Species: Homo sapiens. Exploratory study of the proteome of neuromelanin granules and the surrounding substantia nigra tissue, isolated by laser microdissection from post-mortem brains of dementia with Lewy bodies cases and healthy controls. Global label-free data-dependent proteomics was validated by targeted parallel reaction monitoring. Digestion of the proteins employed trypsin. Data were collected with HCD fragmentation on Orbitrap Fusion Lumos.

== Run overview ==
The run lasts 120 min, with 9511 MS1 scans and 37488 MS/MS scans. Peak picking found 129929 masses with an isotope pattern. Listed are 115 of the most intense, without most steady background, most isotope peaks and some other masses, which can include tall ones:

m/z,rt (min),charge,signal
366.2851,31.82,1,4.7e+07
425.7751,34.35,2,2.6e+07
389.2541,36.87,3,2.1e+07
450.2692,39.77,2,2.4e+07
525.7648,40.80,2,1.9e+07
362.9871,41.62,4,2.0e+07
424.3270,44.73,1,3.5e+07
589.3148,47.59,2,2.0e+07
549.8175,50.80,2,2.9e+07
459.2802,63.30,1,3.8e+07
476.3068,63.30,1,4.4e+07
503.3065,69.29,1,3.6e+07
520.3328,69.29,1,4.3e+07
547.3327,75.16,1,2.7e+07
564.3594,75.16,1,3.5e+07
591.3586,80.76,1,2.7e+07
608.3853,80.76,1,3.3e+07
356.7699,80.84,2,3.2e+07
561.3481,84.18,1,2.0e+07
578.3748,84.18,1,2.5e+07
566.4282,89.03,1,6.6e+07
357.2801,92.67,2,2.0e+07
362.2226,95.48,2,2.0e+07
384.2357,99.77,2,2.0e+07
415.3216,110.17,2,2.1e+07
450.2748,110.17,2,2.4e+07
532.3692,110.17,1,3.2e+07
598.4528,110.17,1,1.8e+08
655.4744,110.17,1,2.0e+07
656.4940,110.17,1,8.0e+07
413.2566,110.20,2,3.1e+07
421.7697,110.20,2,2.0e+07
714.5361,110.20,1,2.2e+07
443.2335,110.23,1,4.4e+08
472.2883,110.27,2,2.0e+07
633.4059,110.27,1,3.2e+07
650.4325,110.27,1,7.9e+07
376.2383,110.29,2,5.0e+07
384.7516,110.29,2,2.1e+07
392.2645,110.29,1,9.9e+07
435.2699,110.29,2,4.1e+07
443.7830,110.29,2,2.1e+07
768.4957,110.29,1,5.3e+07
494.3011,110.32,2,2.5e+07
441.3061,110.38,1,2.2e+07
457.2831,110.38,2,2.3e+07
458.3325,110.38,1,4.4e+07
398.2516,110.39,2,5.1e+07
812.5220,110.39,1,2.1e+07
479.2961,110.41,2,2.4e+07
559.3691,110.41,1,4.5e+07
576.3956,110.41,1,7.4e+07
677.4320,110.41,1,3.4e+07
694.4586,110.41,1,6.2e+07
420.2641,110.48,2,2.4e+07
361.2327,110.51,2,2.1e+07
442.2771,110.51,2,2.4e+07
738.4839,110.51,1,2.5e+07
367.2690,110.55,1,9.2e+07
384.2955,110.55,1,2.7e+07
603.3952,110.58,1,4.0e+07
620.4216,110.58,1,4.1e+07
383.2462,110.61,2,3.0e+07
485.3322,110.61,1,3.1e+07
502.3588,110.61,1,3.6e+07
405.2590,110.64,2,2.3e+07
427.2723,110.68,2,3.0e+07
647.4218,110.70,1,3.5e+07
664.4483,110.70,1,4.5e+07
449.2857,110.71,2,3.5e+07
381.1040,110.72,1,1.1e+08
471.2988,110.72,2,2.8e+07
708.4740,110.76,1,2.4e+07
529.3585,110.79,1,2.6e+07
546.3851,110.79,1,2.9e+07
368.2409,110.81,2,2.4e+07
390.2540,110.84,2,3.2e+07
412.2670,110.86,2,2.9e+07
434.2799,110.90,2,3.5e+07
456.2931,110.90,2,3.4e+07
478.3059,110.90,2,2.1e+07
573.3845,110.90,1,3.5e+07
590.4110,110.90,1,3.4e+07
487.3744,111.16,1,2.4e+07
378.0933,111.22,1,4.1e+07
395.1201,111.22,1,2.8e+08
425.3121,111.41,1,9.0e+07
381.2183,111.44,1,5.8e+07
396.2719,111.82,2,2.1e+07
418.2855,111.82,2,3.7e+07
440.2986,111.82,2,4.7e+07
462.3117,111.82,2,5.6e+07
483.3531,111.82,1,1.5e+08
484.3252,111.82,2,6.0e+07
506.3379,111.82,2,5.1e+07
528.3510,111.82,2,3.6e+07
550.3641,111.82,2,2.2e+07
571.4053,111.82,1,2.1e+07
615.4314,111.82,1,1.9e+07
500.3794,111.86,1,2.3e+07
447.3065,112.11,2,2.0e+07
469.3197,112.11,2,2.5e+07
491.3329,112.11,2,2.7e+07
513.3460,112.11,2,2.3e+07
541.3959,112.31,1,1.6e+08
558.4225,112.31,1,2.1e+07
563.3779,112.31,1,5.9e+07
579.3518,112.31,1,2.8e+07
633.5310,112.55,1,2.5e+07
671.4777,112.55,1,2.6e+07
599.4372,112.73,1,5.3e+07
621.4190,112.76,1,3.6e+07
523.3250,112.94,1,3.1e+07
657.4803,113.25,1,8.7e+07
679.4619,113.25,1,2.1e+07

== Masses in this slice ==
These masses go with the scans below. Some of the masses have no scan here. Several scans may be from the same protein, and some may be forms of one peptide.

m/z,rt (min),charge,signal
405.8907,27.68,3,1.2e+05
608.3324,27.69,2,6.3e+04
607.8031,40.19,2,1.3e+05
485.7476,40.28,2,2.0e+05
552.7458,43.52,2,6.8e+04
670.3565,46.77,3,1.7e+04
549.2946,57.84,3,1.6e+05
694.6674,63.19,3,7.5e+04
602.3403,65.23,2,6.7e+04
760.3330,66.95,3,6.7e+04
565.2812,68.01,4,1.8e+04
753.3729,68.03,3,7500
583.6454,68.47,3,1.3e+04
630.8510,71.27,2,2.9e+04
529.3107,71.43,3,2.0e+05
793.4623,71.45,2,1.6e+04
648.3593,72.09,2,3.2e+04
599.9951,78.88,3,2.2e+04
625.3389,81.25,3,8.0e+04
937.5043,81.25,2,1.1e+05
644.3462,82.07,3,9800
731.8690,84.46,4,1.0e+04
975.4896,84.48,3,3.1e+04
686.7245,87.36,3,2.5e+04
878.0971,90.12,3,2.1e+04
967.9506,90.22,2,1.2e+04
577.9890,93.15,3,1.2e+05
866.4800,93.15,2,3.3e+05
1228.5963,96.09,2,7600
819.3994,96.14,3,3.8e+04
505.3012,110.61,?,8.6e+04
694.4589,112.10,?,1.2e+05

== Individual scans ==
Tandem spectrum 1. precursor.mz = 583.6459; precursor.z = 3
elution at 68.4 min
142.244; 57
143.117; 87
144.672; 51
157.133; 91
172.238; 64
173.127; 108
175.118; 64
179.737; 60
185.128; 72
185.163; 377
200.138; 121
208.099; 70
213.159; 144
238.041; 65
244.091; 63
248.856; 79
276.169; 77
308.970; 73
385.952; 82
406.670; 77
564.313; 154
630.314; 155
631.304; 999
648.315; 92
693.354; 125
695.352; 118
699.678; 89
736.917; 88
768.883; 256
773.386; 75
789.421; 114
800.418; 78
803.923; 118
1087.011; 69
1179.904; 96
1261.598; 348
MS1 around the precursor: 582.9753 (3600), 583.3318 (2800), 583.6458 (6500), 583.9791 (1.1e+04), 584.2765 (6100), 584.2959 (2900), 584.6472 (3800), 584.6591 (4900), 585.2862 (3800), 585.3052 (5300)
Matched peaks:
175.12 y1
185.16 a2
213.16 b2
276.17 internal FK
564.31 y4
631.30 y11 2+
693.35 y5
695.35 y12 2+
768.88 y13 2+
1261.60 y11
ID: VLFKPPTSDAEFLER
Conf.: 0.90
Also possible: none

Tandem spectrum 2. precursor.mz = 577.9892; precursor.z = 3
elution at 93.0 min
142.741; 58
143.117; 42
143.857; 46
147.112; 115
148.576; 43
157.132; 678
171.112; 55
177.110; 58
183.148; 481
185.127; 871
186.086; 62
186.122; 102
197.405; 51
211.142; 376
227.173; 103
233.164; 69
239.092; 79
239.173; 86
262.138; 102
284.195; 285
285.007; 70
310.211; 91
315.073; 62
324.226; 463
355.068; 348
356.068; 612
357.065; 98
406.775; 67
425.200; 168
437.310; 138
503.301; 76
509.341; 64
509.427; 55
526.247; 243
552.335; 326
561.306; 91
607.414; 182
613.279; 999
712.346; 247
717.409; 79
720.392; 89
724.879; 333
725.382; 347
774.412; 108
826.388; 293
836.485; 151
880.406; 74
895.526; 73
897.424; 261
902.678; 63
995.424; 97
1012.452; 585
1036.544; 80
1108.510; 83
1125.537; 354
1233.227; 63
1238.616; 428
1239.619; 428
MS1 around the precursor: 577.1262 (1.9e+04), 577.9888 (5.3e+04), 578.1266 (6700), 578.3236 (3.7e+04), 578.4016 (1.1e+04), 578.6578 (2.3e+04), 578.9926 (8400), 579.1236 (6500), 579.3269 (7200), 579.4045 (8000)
Matched peaks:
147.11 y1
157.13 a2
183.15 internal PI-CO
185.13 b2
186.09 internal AN
211.14 internal PI
227.17 internal IL
262.14 y2
284.20 b3
310.21 internal IVP
324.23 internal PIL
425.20 y3
437.31 internal PILL
526.25 y4
552.34 internal PILLD
607.41 b6
613.28 y5
712.35 y6
724.88 y13 2+
725.38 y13 2+ M+1
774.41 y14 2+
826.39 y7
880.41 y8-NH3
897.42 y8
995.42 y9-NH3
1012.45 y9
1108.51 y10-NH3
1125.54 y10
1238.62 y11
1239.62 y11 M+1
ID: AIVPILLDANVSTYDK
Conf.: 0.99
Also possible: none

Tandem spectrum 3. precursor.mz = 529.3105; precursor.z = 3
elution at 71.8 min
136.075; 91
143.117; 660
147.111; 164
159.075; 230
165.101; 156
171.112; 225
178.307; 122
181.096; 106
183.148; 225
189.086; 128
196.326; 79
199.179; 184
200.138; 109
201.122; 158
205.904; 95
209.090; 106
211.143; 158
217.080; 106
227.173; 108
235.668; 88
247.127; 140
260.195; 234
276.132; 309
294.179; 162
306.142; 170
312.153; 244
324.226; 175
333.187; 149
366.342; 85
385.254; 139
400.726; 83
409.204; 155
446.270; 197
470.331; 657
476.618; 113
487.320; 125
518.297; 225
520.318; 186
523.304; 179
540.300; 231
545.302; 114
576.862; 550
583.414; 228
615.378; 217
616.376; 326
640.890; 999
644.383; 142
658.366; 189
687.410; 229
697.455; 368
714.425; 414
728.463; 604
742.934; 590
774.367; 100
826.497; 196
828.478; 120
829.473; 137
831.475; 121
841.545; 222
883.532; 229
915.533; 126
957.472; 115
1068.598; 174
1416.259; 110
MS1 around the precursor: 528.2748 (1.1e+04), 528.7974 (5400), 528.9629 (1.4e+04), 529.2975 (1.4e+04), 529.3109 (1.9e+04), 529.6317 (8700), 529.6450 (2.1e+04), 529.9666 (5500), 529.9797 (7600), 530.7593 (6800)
Matched peaks:
159.08 b2
306.14 b3
333.19 y3
400.73 b7 2+
446.27 y4
476.62 y13 3+
520.32 y10 2+
523.30 p-H2O 3+
576.86 y11 2+
616.38 y6
640.89 y12 2+
687.41 y7
714.43 y13 2+
742.93 y14 2+
883.53 y9
ID: TGFQLRPVAGLLSAR
Conf.: 0.99
Also possible: none
Probably mixed in: DTILQLNLK (2+), giving y1 147.11, b2 217.08, y2 260.20, y4 487.32, y5 615.38, y6 728.46, y7 841.55

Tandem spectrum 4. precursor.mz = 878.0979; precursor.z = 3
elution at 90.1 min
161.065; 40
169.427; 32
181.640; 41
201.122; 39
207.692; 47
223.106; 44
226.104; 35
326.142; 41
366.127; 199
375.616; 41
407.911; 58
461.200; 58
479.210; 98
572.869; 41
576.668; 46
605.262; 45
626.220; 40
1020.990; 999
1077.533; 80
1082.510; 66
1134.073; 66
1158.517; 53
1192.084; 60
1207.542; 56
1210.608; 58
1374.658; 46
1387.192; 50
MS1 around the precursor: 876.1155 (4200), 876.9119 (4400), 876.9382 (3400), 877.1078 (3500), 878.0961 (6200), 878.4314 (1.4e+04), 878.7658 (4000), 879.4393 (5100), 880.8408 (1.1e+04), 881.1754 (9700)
Matched peaks:
223.11 a2
366.13 b3
461.20 b4-H2O
479.21 b4
1020.99 y18 2+
1077.53 y19 2+
1082.51 y10
1134.07 y20 2+
1210.61 y11
ID: SYDLLPIENDVYKYETSGIGEAR
Conf.: 0.60
Also possible: none of these - 0.40

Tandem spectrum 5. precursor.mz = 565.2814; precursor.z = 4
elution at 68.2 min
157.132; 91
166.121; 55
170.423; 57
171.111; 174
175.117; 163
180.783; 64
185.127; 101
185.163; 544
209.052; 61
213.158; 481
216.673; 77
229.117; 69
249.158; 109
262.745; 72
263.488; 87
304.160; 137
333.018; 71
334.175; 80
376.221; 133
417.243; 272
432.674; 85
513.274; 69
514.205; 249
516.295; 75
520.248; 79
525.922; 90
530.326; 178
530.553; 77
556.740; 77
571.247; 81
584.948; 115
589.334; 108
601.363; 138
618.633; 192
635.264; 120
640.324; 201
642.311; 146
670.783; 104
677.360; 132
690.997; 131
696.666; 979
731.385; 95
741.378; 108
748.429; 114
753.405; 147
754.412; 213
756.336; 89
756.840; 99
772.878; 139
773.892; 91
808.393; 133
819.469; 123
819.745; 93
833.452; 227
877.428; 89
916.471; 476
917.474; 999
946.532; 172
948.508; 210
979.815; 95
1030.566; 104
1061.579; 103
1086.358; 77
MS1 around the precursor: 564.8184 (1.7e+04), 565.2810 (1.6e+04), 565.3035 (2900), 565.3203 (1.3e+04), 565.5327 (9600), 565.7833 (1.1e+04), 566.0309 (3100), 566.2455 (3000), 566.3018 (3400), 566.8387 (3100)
Matched peaks:
171.11 b2
175.12 y1
304.16 y2
334.18 b3
417.24 y3
530.33 y4
584.95 y15 3+
601.36 y5
618.63 y16 3+
642.31 y17 3+
696.67 y18 3+
748.43 y6
772.88 y13 2+
808.39 y14 2+
819.47 y7
948.51 y8
ID: GLYATHAC[+57.0215]GEHLEAFALLER
Conf.: 0.99
Also possible: none
Probably mixed in: VLYLSAFTSK (2+), giving b2 213.16, b3 376.22, y6 640.32, y7 753.41, y8 916.47

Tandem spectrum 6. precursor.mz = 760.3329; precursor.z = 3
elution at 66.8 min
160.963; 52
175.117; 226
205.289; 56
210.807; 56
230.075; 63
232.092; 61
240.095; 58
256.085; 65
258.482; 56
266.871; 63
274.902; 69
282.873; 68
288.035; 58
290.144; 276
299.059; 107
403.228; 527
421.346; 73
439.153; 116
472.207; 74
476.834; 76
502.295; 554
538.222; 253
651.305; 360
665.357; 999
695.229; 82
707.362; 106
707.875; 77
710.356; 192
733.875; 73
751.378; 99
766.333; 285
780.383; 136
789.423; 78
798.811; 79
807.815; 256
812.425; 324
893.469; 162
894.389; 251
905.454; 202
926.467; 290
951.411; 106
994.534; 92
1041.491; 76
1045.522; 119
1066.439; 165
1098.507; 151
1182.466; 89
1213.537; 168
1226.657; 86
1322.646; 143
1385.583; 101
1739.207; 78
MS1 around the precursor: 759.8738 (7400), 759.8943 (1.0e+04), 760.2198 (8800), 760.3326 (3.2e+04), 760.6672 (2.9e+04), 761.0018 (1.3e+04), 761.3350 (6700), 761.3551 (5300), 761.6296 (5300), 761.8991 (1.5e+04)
Matched peaks:
175.12 y1
230.08 internal DN
290.14 y2
403.23 y3
439.15 b4
502.30 y4
538.22 b5
651.31 b6
665.36 y5
766.33 b7
798.81 b15-H2O 2+
807.82 b15 2+
812.43 y6
894.39 b8
926.47 y7
951.41 b9
1041.49 y8
1066.44 b10
1098.51 y9
1213.54 y10
1385.58 y12
ID: DGEHVIDQGDDGDNFYVIDR
Conf.: 0.99
Also possible: none

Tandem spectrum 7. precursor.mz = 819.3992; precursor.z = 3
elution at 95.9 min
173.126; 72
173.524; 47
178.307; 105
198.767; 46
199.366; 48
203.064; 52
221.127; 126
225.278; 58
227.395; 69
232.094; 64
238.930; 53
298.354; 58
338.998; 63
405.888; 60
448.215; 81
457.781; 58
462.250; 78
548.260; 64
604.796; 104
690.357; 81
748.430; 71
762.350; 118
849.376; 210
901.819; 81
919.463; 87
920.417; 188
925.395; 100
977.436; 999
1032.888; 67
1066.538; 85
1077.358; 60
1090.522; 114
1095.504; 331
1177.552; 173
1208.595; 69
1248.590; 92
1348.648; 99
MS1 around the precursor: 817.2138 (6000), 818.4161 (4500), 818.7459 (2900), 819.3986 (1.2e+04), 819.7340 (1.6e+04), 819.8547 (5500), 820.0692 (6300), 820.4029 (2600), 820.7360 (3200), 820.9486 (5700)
Matched peaks:
203.06 internal SD
221.13 a2
448.22 b4
762.35 y6
849.38 y7
920.42 y8
925.40 b8
977.44 y9
1090.52 y10
1095.50 b10
1177.55 y11
1208.60 b11
1248.59 y12
1348.65 b13-H2O
ID: TFAQFSQDIGLASLGASDEEIEK
Conf.: 0.90
Also possible: none

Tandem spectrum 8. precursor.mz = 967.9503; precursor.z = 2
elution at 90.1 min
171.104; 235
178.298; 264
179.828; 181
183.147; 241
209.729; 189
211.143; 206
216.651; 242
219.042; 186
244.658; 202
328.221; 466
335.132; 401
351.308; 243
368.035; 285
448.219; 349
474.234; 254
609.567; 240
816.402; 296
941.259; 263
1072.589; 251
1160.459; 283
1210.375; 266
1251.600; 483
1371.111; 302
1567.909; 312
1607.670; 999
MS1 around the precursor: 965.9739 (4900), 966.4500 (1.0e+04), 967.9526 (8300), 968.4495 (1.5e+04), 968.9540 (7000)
Matched peaks:
328.22 y3
335.13 b2
448.22 b3
1607.67 b13
ID: [+57.0215]-YNLAIEEHC[+57.0215]TFGDPIV
Conf.: 0.35
Also possible: none of these - 0.65

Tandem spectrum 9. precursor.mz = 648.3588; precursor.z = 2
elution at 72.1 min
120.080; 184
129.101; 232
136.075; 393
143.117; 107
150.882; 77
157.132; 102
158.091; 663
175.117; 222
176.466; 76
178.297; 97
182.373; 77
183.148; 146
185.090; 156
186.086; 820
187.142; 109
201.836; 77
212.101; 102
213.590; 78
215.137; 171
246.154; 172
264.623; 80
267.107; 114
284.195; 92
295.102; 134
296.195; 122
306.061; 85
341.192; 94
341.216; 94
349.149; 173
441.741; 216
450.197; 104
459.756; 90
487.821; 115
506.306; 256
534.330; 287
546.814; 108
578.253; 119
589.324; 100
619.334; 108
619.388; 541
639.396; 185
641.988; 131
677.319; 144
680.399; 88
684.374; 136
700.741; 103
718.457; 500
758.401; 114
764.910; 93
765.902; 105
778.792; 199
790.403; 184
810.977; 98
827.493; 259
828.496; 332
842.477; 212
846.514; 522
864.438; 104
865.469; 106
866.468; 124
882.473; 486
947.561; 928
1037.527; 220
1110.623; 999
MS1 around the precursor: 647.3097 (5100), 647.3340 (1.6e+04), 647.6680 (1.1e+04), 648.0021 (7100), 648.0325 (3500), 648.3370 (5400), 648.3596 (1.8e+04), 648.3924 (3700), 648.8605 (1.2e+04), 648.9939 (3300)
Matched peaks:
120.08 imm(F)
136.08 imm(Y)
158.09 a2
175.12 y1
186.09 b2
246.15 y2
341.22 internal QVI
349.15 b3
450.20 b4
506.31 y4
546.81 y9-H2O 2+
578.25 b5
619.39 y5
677.32 b6
718.46 y6
790.40 b7
846.51 y7
947.56 y8
1110.62 y9
ID: [+57.0215]-GAYTQVIFLAR
Conf.: 0.70
Also possible: none of these - 0.30

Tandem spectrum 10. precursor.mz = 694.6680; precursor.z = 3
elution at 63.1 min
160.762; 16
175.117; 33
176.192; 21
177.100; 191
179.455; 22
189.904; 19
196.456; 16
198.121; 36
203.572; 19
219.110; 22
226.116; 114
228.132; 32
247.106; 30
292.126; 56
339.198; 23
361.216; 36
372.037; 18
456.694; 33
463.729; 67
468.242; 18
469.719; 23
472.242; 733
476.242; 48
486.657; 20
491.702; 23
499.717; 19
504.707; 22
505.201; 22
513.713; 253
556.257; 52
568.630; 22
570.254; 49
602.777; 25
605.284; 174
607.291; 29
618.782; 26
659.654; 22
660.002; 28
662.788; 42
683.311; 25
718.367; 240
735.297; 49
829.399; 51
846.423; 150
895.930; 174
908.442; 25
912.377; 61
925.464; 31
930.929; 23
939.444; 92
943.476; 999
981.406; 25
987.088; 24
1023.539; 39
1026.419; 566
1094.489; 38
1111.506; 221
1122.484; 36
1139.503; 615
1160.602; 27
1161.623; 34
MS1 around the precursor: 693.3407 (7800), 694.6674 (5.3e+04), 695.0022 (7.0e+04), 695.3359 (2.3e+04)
Matched peaks:
175.12 y1
177.10 a1
198.12 internal PQ-CO
226.12 internal PQ
228.13 internal NI
292.13 b2
339.20 internal IPQ
361.22 y3
456.69 b7 2+
463.73 y8-NH3 2+
468.24 internal PQLE
472.24 y8 2+
476.24 y4
504.71 b8-H2O 2+
505.20 b8-NH3 2+
513.71 b8 2+
570.25 b9 2+
605.28 y5
618.78 b10 2+
718.37 y6
829.40 y7-NH3
846.42 y7
895.93 y15 2+
912.38 b7
925.46 y8-H2O
930.93 y16-NH3 2+
939.44 y16 2+
943.48 y8
1026.42 b8
1111.51 a9
1122.48 b9-NH3
1139.50 b9
ID: [+57.0215]-FSGYREDNIPQLEDVSR
Conf.: 0.80
Also possible: none of these - 0.20

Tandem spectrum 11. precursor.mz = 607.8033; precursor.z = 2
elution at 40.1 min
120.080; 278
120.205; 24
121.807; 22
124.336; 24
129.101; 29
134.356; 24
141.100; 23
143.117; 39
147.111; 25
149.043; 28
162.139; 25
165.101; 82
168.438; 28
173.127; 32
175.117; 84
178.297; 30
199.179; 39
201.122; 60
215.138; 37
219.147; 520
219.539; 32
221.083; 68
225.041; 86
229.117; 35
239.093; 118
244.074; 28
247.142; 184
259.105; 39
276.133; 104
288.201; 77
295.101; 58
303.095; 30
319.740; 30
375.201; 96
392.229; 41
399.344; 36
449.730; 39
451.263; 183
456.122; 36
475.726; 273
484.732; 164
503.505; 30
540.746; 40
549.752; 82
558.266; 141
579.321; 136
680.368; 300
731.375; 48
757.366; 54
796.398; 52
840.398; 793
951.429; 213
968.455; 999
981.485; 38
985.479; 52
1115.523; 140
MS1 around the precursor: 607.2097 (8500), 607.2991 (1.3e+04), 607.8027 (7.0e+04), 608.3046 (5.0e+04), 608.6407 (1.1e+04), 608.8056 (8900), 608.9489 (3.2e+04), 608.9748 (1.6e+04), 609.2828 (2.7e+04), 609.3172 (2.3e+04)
Matched peaks:
120.08 imm(F)
175.12 y1
219.15 a2
247.14 b2
276.13 internal FQ
288.20 y2
375.20 b3
451.26 y3
475.73 y7-H2O 2+
484.73 y7 2+
549.75 y8-NH3 2+
558.27 y8 2+
579.32 y4
680.37 y5
840.40 y6
951.43 y7-NH3
968.46 y7
1115.52 y8
ID: VFQC[+57.0215]TQYIR
Conf.: 0.99
Also possible: none

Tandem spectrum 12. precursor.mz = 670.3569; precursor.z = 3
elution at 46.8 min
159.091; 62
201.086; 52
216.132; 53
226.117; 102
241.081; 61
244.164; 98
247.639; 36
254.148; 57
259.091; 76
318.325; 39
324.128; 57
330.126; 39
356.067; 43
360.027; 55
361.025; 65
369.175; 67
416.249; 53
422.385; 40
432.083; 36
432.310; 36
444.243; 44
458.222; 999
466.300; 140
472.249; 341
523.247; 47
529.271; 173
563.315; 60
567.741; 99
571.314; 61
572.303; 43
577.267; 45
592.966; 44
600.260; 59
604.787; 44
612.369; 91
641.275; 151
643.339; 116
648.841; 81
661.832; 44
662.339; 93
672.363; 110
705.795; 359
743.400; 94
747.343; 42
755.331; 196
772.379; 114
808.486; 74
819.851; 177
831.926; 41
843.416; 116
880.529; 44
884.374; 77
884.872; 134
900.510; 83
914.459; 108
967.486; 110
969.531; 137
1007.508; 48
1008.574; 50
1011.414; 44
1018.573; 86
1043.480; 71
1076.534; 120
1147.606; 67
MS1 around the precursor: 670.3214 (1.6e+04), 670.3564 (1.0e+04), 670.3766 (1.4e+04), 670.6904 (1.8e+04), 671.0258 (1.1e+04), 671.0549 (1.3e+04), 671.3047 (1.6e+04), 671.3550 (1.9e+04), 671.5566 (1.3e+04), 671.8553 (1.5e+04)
Matched peaks: none made
ID: no reliable match

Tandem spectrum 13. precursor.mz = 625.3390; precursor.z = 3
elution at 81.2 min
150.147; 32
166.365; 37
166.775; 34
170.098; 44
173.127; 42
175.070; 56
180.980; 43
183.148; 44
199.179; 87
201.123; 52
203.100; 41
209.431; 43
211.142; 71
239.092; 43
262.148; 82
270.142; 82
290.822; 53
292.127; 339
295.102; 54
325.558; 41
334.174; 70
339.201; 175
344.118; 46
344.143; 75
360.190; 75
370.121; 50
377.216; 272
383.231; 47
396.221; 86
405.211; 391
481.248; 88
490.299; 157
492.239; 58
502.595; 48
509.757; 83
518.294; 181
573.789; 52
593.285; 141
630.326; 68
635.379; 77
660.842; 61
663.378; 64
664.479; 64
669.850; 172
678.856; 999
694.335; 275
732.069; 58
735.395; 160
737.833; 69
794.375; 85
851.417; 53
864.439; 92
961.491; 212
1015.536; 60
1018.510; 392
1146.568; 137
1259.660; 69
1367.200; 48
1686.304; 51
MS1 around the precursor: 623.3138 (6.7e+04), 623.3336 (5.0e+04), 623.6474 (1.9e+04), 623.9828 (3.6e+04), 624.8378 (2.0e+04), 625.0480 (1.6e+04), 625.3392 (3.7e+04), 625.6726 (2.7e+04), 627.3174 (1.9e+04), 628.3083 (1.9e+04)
Matched peaks:
183.15 internal IP-CO
203.10 internal TT
211.14 internal IP
262.15 y2
292.13 b3
334.17 internal GYI
339.20 internal PLQ
377.22 a4
396.22 internal PLQG
405.21 b4
481.25 y9 2+
490.30 a5
492.24 y4
509.76 y10 2+
518.29 b5
573.79 y11 2+
593.29 y5
630.33 y12 2+
669.85 y13-H2O 2+
678.86 y13 2+
694.34 y6
735.40 y14 2+
864.44 y8
961.49 y9
1018.51 y10
1146.57 y11
1259.66 y12
ID: AGYIIPLQGPGLTTTESR
Conf.: 0.99
Also possible: none

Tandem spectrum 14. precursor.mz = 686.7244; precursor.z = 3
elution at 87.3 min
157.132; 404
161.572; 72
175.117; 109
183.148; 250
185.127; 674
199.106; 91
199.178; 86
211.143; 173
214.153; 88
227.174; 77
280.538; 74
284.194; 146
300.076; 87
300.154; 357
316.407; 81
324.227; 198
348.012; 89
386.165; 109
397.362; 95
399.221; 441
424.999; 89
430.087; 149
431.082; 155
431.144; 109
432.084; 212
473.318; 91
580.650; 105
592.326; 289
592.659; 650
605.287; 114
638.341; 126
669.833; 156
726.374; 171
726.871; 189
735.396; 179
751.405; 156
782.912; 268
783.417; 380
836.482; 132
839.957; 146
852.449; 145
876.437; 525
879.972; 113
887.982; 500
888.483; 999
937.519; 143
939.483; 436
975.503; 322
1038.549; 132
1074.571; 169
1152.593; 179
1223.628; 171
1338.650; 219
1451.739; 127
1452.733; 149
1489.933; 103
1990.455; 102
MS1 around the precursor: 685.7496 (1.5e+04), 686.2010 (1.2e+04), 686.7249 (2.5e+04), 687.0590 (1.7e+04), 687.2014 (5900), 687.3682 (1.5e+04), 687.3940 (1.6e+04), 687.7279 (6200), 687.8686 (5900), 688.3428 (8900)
Against scan 2, the neutral mass is about 326.21 Da heavier. The peaks in common include scan 2's b2 and b3. Moved by the same mass: scan 2's y1 to 473.32 (y3 here), y3 to 751.41 (y5 here), y4 to 852.45 (y6 here), y5 to 939.48 (y7 here), y6 to 1038.55 (y8 here).
Matched peaks:
157.13 a2
175.12 y1
185.13 b2
284.19 b3
300.15 internal LDA
324.23 internal PIL
473.32 y3
592.33 y15 3+
669.83 y11 2+
726.37 y12 2+
726.87 y12 2+ M+1
751.41 y5
782.91 y13 2+
783.42 y13 2+ M+1
852.45 y6
887.98 y15 2+
888.48 y15 2+ M+1
937.52 y16 2+
939.48 y7
1038.55 y8
1152.59 y9
1223.63 y10
1338.65 y11
1451.74 y12
1452.73 y12 M+1
ID: AIVPILLDANVSTYDK[+57.0215]IR
Conf.: 0.70
Also possible: none of these - 0.30

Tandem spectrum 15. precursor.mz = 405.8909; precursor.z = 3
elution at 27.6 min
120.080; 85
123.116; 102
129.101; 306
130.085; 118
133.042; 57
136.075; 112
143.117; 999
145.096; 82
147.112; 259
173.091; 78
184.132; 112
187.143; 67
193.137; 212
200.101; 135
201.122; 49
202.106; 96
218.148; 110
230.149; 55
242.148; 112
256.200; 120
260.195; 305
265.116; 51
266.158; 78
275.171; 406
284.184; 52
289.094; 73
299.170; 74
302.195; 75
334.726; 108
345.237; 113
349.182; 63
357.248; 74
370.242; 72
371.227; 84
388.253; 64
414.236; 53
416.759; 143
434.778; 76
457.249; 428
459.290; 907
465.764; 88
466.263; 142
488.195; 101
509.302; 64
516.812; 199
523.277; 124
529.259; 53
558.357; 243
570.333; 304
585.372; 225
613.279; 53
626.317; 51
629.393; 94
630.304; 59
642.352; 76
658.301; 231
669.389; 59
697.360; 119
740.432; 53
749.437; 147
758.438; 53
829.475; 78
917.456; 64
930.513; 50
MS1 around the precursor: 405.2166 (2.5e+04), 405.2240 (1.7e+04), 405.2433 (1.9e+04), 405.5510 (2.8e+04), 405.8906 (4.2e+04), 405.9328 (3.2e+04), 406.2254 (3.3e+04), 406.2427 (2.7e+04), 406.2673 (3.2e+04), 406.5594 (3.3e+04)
Matched peaks:
129.10 y1-H2O
130.09 y1-NH3
143.12 a1
147.11 y1
230.15 y4 2+
260.20 y2
299.17 internal VAQ
370.24 y3-H2O
371.23 y3-NH3
388.25 y3
414.24 b3
459.29 y4
488.20 internal KDDE
523.28 y9 2+
529.26 b4
558.36 y5
630.30 a5
658.30 b5
669.39 y6-H2O
917.46 y8
ID: [+57.0215]-LKDDEVAQLK
Conf.: 0.90
Also possible: none

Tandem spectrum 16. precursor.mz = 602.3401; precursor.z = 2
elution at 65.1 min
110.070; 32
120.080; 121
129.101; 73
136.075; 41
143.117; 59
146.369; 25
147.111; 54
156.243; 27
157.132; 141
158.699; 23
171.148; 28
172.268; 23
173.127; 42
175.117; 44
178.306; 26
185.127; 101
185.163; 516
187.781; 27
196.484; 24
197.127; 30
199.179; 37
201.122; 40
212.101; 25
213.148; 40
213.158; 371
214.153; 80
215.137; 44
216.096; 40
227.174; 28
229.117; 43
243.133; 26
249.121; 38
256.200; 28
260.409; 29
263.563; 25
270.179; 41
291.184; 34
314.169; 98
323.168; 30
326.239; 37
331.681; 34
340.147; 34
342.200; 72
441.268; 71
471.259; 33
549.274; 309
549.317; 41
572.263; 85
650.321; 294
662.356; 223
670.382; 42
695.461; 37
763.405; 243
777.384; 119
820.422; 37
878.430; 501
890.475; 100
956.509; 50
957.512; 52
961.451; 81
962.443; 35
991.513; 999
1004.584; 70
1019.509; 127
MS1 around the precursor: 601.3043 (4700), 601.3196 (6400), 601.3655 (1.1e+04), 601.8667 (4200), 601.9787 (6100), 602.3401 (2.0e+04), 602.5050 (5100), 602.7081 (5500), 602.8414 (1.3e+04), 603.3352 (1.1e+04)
Matched peaks:
136.08 imm(Y)
175.12 y1
185.16 a2
197.13 internal LT-H2O
199.18 internal IL-CO
201.12 internal LD-CO
212.10 internal PN
213.16 b2
215.14 internal LT
227.17 internal IL
229.12 internal LD
326.24 b3
342.20 internal ILD
441.27 b4
549.27 y4
650.32 y5
763.41 y6
878.43 y7
991.51 y8
ID: VILDLTPNYR
Conf.: 0.99
Also possible: none
Probably mixed in: ALELDPNLYR (2+), giving b2 185.13, b3 314.17, y5 662.36, y6 777.38, y8 1019.51

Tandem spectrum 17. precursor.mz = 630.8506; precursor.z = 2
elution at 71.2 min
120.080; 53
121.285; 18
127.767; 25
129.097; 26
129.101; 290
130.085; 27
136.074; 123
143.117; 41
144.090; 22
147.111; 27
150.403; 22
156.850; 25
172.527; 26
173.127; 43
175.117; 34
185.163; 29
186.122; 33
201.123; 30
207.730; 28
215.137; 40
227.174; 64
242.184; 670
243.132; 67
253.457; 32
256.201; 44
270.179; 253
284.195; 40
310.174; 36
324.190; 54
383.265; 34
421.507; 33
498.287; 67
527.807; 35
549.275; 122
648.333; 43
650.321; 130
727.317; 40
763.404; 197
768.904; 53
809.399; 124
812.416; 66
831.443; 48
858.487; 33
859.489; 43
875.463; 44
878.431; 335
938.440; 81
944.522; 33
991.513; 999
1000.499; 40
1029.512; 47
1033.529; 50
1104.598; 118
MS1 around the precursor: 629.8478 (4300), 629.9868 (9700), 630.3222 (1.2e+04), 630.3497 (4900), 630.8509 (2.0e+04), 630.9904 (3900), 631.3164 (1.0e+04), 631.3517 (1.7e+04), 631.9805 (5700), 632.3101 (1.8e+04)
Against scan 16, the neutral mass is about 57.02 Da heavier. Shared peaks include that scan's y1, y4, y5, y6, y7 and y8. Shifted by that mass: scan 16's b2 to 270.18, b3 to 383.27, b4 to 498.29.
Matched peaks:
129.10 a1
136.07 imm(Y)
175.12 y1
215.14 internal LT
227.17 internal IL
242.18 a2
270.18 b2
383.27 b3
498.29 b4
549.28 y4
650.32 y5
763.40 y6
878.43 y7
991.51 y8
1104.60 y9
ID: [+57.0215]-VILDLTPNYR
Conf.: 0.85
Also possible: none of these - 0.15

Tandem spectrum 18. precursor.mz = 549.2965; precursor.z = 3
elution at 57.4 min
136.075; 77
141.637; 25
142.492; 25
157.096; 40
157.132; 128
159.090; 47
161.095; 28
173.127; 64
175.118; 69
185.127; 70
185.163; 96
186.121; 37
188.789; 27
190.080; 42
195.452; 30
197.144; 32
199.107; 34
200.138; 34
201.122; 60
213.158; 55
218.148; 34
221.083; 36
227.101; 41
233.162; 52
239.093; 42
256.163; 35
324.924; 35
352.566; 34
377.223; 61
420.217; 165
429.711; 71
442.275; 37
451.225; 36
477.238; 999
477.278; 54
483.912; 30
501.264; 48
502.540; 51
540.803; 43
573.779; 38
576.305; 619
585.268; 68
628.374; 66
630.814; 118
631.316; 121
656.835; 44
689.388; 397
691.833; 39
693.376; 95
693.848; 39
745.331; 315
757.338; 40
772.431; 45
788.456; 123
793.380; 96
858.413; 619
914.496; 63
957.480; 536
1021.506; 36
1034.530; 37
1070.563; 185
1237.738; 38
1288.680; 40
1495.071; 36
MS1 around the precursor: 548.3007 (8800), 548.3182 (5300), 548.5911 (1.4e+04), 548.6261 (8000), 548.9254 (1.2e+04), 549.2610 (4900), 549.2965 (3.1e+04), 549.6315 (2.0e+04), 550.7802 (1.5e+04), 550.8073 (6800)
Matched peaks:
157.10 internal VG
175.12 y1
185.16 internal IV-CO
213.16 internal IV
420.22 y4
429.71 b7 2+
477.24 y5
501.26 b4
576.31 y6
689.39 y7
745.33 b6
788.46 y8
858.41 b7
957.48 b8
1070.56 b9
ID: K[+57.0215]SDIDEIVLVGGSTR
Conf.: 0.45
Also possible: [+57.0215]-KSDIDEIVLVGGSTR - 0.20; KSD[+57.0215]IDEIVLVGGSTR - 0.15; none of these - 0.20
The doubt is over which residue is modified.

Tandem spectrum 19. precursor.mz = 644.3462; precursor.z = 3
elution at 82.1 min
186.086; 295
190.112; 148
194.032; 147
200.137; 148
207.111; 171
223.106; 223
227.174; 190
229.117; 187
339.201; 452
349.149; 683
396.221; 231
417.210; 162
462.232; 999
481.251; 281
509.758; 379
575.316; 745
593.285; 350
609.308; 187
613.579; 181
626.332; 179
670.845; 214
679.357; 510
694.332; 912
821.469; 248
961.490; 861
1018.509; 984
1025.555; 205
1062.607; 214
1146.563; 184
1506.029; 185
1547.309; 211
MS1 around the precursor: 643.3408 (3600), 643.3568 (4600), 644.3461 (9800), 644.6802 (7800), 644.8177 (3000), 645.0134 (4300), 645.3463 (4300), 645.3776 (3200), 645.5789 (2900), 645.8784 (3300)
Against scan 13, the neutral mass is about 57.02 Da heavier. The peaks in common include scan 13's y5, y6, y9, y9 2+, y10, y10 2+ and y11. Moved by the same mass: that scan's b3 to 349.15, b4 to 462.23, b5 to 575.32.
Matched peaks:
186.09 b2
227.17 internal II
339.20 internal PLQ
349.15 b3
396.22 internal PLQG
462.23 b4
481.25 y9 2+
509.76 y10 2+
575.32 b5
593.29 y5
694.33 y6
961.49 y9
1018.51 y10
1146.56 y11
ID: [+57.0215]-AGYIIPLQGPGLTTTESR
Conf.: 0.75
Also possible: none of these - 0.25

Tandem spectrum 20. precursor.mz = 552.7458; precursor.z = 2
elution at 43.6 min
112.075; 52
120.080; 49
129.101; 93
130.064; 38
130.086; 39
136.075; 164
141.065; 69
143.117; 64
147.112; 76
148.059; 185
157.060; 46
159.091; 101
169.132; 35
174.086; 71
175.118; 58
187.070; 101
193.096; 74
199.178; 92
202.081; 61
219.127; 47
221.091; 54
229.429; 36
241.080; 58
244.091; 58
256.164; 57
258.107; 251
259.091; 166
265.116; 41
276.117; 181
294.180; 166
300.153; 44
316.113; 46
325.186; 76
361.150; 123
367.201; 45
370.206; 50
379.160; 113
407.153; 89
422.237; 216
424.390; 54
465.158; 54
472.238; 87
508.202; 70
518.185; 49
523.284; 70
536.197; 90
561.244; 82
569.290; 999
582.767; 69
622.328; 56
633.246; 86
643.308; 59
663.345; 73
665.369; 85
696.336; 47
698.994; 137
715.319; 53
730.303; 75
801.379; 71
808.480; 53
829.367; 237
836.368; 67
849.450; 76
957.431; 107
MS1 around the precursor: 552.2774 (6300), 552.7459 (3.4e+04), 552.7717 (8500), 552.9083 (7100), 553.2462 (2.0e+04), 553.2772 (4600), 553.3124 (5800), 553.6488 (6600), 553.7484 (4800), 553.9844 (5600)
Matched peaks:
136.08 imm(Y)
148.06 y1
187.07 b2
193.10 internal GY-CO
221.09 internal GY
244.09 b3
258.11 y2-H2O
259.09 y2-NH3
276.12 y2
294.18 internal PPV
325.19 internal PVQ
379.16 a4
407.15 b4
422.24 internal PPVQ
465.16 internal DGYE
472.24 y4
508.20 a5
518.19 b5-H2O
536.20 b5
569.29 y5
633.25 b6
730.30 b7
829.37 b8
957.43 b9
ID: ADGYEPPVQE
Conf.: 0.99
Also possible: none

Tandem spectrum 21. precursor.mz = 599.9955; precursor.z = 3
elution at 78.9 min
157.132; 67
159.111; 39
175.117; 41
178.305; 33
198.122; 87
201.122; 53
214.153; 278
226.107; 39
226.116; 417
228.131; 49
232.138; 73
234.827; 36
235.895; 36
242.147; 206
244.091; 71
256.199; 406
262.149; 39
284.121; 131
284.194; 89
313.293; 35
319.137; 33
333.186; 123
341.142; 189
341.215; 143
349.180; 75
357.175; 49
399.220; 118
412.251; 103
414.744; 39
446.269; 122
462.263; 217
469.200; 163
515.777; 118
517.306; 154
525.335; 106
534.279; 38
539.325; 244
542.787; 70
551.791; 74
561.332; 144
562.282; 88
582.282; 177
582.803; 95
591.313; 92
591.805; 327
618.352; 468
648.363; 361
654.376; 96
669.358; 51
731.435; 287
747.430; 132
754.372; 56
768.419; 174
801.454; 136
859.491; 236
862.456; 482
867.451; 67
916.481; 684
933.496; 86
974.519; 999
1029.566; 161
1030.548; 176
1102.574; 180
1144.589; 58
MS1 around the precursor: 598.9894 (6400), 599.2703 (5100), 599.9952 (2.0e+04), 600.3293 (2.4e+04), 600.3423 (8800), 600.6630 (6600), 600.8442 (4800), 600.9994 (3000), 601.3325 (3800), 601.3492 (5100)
Matched peaks:
175.12 y1
214.15 a2
242.15 b2
262.15 y2
284.12 internal PAD
284.19 internal IVA
341.14 internal ENP
341.22 b3
349.18 y3
357.18 internal IEN
412.25 b4
462.26 y4
515.78 y10 2+
525.34 b5
561.33 y5
648.36 y6
654.38 b6
747.43 y7
768.42 b7
862.46 y8
933.50 y9
1030.55 y10
1144.59 y11
ID: [+57.0215]-AIVAIENPADVSVISSR
Conf.: 0.65
Also possible: none of these - 0.35

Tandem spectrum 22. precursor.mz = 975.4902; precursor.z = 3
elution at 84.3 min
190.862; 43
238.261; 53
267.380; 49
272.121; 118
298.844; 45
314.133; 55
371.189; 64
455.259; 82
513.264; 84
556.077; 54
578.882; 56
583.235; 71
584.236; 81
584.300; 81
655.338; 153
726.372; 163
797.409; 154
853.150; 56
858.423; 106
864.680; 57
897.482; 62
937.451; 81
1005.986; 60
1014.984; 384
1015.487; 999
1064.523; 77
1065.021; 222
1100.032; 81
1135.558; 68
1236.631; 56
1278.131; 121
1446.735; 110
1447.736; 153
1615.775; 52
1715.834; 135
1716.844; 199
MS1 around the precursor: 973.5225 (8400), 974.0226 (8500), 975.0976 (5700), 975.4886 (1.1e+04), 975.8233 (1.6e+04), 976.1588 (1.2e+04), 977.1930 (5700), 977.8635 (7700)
Matched peaks:
272.12 b3
314.13 internal PSE
371.19 b4
513.26 b6
583.24 internal PSEPGD
584.30 b7
655.34 b8
726.37 b9
797.41 b10
858.42 y16 2+
937.45 y8
1005.99 y19-H2O 2+
1014.98 y19 2+
1064.52 y20 2+
1100.03 y21 2+
1135.56 y22 2+
1446.74 y13
1447.74 y13 M+1
1715.83 y16
1716.84 y16 M+1
ID: EAAVAAAAAAVPSEPGDPLEAVAFEEKEGK
Conf.: 0.90
Also possible: none

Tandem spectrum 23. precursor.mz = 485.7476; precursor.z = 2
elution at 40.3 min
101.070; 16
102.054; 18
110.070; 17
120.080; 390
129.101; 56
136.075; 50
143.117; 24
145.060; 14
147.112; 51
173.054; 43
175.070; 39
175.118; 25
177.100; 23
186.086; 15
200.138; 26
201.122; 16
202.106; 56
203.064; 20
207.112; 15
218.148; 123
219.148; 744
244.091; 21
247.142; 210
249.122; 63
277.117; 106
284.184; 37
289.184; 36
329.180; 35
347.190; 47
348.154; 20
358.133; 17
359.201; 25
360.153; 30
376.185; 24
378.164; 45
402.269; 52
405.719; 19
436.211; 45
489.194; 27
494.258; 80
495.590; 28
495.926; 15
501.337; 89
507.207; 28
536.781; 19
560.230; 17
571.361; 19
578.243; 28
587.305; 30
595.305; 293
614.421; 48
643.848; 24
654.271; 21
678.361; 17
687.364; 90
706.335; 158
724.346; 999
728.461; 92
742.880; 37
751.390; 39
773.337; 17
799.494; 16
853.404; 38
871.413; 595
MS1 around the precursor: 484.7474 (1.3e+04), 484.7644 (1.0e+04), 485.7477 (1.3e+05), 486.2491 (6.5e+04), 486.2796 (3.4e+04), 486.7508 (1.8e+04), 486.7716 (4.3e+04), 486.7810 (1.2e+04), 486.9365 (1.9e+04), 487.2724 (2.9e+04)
Matched peaks:
102.05 imm(E)
120.08 imm(F)
129.10 y1-H2O
147.11 y1
200.14 y2-H2O
201.12 y2-NH3
218.15 y2
219.15 a2
247.14 b2
249.12 internal TF
277.12 internal FE
329.18 y3-H2O
347.19 y3
348.15 internal FEA
360.15 internal FET-H2O
376.19 b3
378.16 internal FET
436.21 y7 2+
494.26 y4
507.21 internal ETFE
595.31 y5
706.34 y6-H2O
724.35 y6
853.40 y7-H2O
871.41 y7
ID: VFETFEAK
Conf.: 0.99
Also possible: none

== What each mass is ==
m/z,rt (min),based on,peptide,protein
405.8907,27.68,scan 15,[+57.0215]-LKDDEVAQLK,LDHB
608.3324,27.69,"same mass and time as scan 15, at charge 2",[+57.0215]-LKDDEVAQLK,LDHB
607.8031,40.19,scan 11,VFQC[+57.0215]TQYIR,TH
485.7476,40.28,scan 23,VFETFEAK,TH
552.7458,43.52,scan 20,ADGYEPPVQE,RPS3A
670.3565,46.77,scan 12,not assigned,-
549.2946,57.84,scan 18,K[+57.0215]SDIDEIVLVGGSTR (only a guess),"HSPA5, if the peptide is right"
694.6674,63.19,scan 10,[+57.0215]-FSGYREDNIPQLEDVSR (uncertain),"TH, if the peptide is right"
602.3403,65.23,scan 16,VILDLTPNYR,SLC3A2
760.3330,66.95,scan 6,DGEHVIDQGDDGDNFYVIDR,PRKAR2B
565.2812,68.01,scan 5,GLYATHAC[+57.0215]GEHLEAFALLER,TH
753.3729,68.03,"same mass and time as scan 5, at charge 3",GLYATHAC[+57.0215]GEHLEAFALLER,TH
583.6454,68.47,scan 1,VLFKPPTSDAEFLER,PNMA1
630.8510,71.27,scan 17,[+57.0215]-VILDLTPNYR,SLC3A2
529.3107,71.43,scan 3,TGFQLRPVAGLLSAR,TH
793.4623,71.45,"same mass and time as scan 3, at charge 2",TGFQLRPVAGLLSAR,TH
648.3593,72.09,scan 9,[+57.0215]-GAYTQVIFLAR (uncertain),"GAA, if the peptide is right"
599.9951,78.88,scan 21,[+57.0215]-AIVAIENPADVSVISSR (uncertain),"RPSA (or a close relative), if the peptide is right"
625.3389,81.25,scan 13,AGYIIPLQGPGLTTTESR,GAA
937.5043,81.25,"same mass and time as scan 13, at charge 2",AGYIIPLQGPGLTTTESR,GAA
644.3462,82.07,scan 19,[+57.0215]-AGYIIPLQGPGLTTTESR (uncertain),"GAA, if the peptide is right"
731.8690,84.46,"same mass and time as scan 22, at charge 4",EAAVAAAAAAVPSEPGDPLEAVAFEEKEGK,TH
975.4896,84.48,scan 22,EAAVAAAAAAVPSEPGDPLEAVAFEEKEGK,TH
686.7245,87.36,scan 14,AIVPILLDANVSTYDK[+57.0215]IR (uncertain),"STXBP1, if the peptide is right"
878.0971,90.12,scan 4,SYDLLPIENDVYKYETSGIGEAR (uncertain),"STXBP1, if the peptide is right"
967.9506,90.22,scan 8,[+57.0215]-YNLAIEEHC[+57.0215]TFGDPIV (only a guess),"CTSZ, if the peptide is right"
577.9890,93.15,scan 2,AIVPILLDANVSTYDK,STXBP1
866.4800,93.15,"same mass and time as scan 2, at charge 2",AIVPILLDANVSTYDK,STXBP1
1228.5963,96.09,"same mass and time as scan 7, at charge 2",TFAQFSQDIGLASLGASDEEIEK,TH
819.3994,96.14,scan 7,TFAQFSQDIGLASLGASDEEIEK,TH
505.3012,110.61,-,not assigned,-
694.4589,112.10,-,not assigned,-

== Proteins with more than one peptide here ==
- Scans 3, 5, 7, 11, 22 and 23: 6 peptides of Tyrosine 3-monooxygenase (TH, P07101). These scans cover residues 81-110, 133-140, 272-291, 314-328, 338-346 and 374-396 of its 528 residues. Scan 10 may belong here too.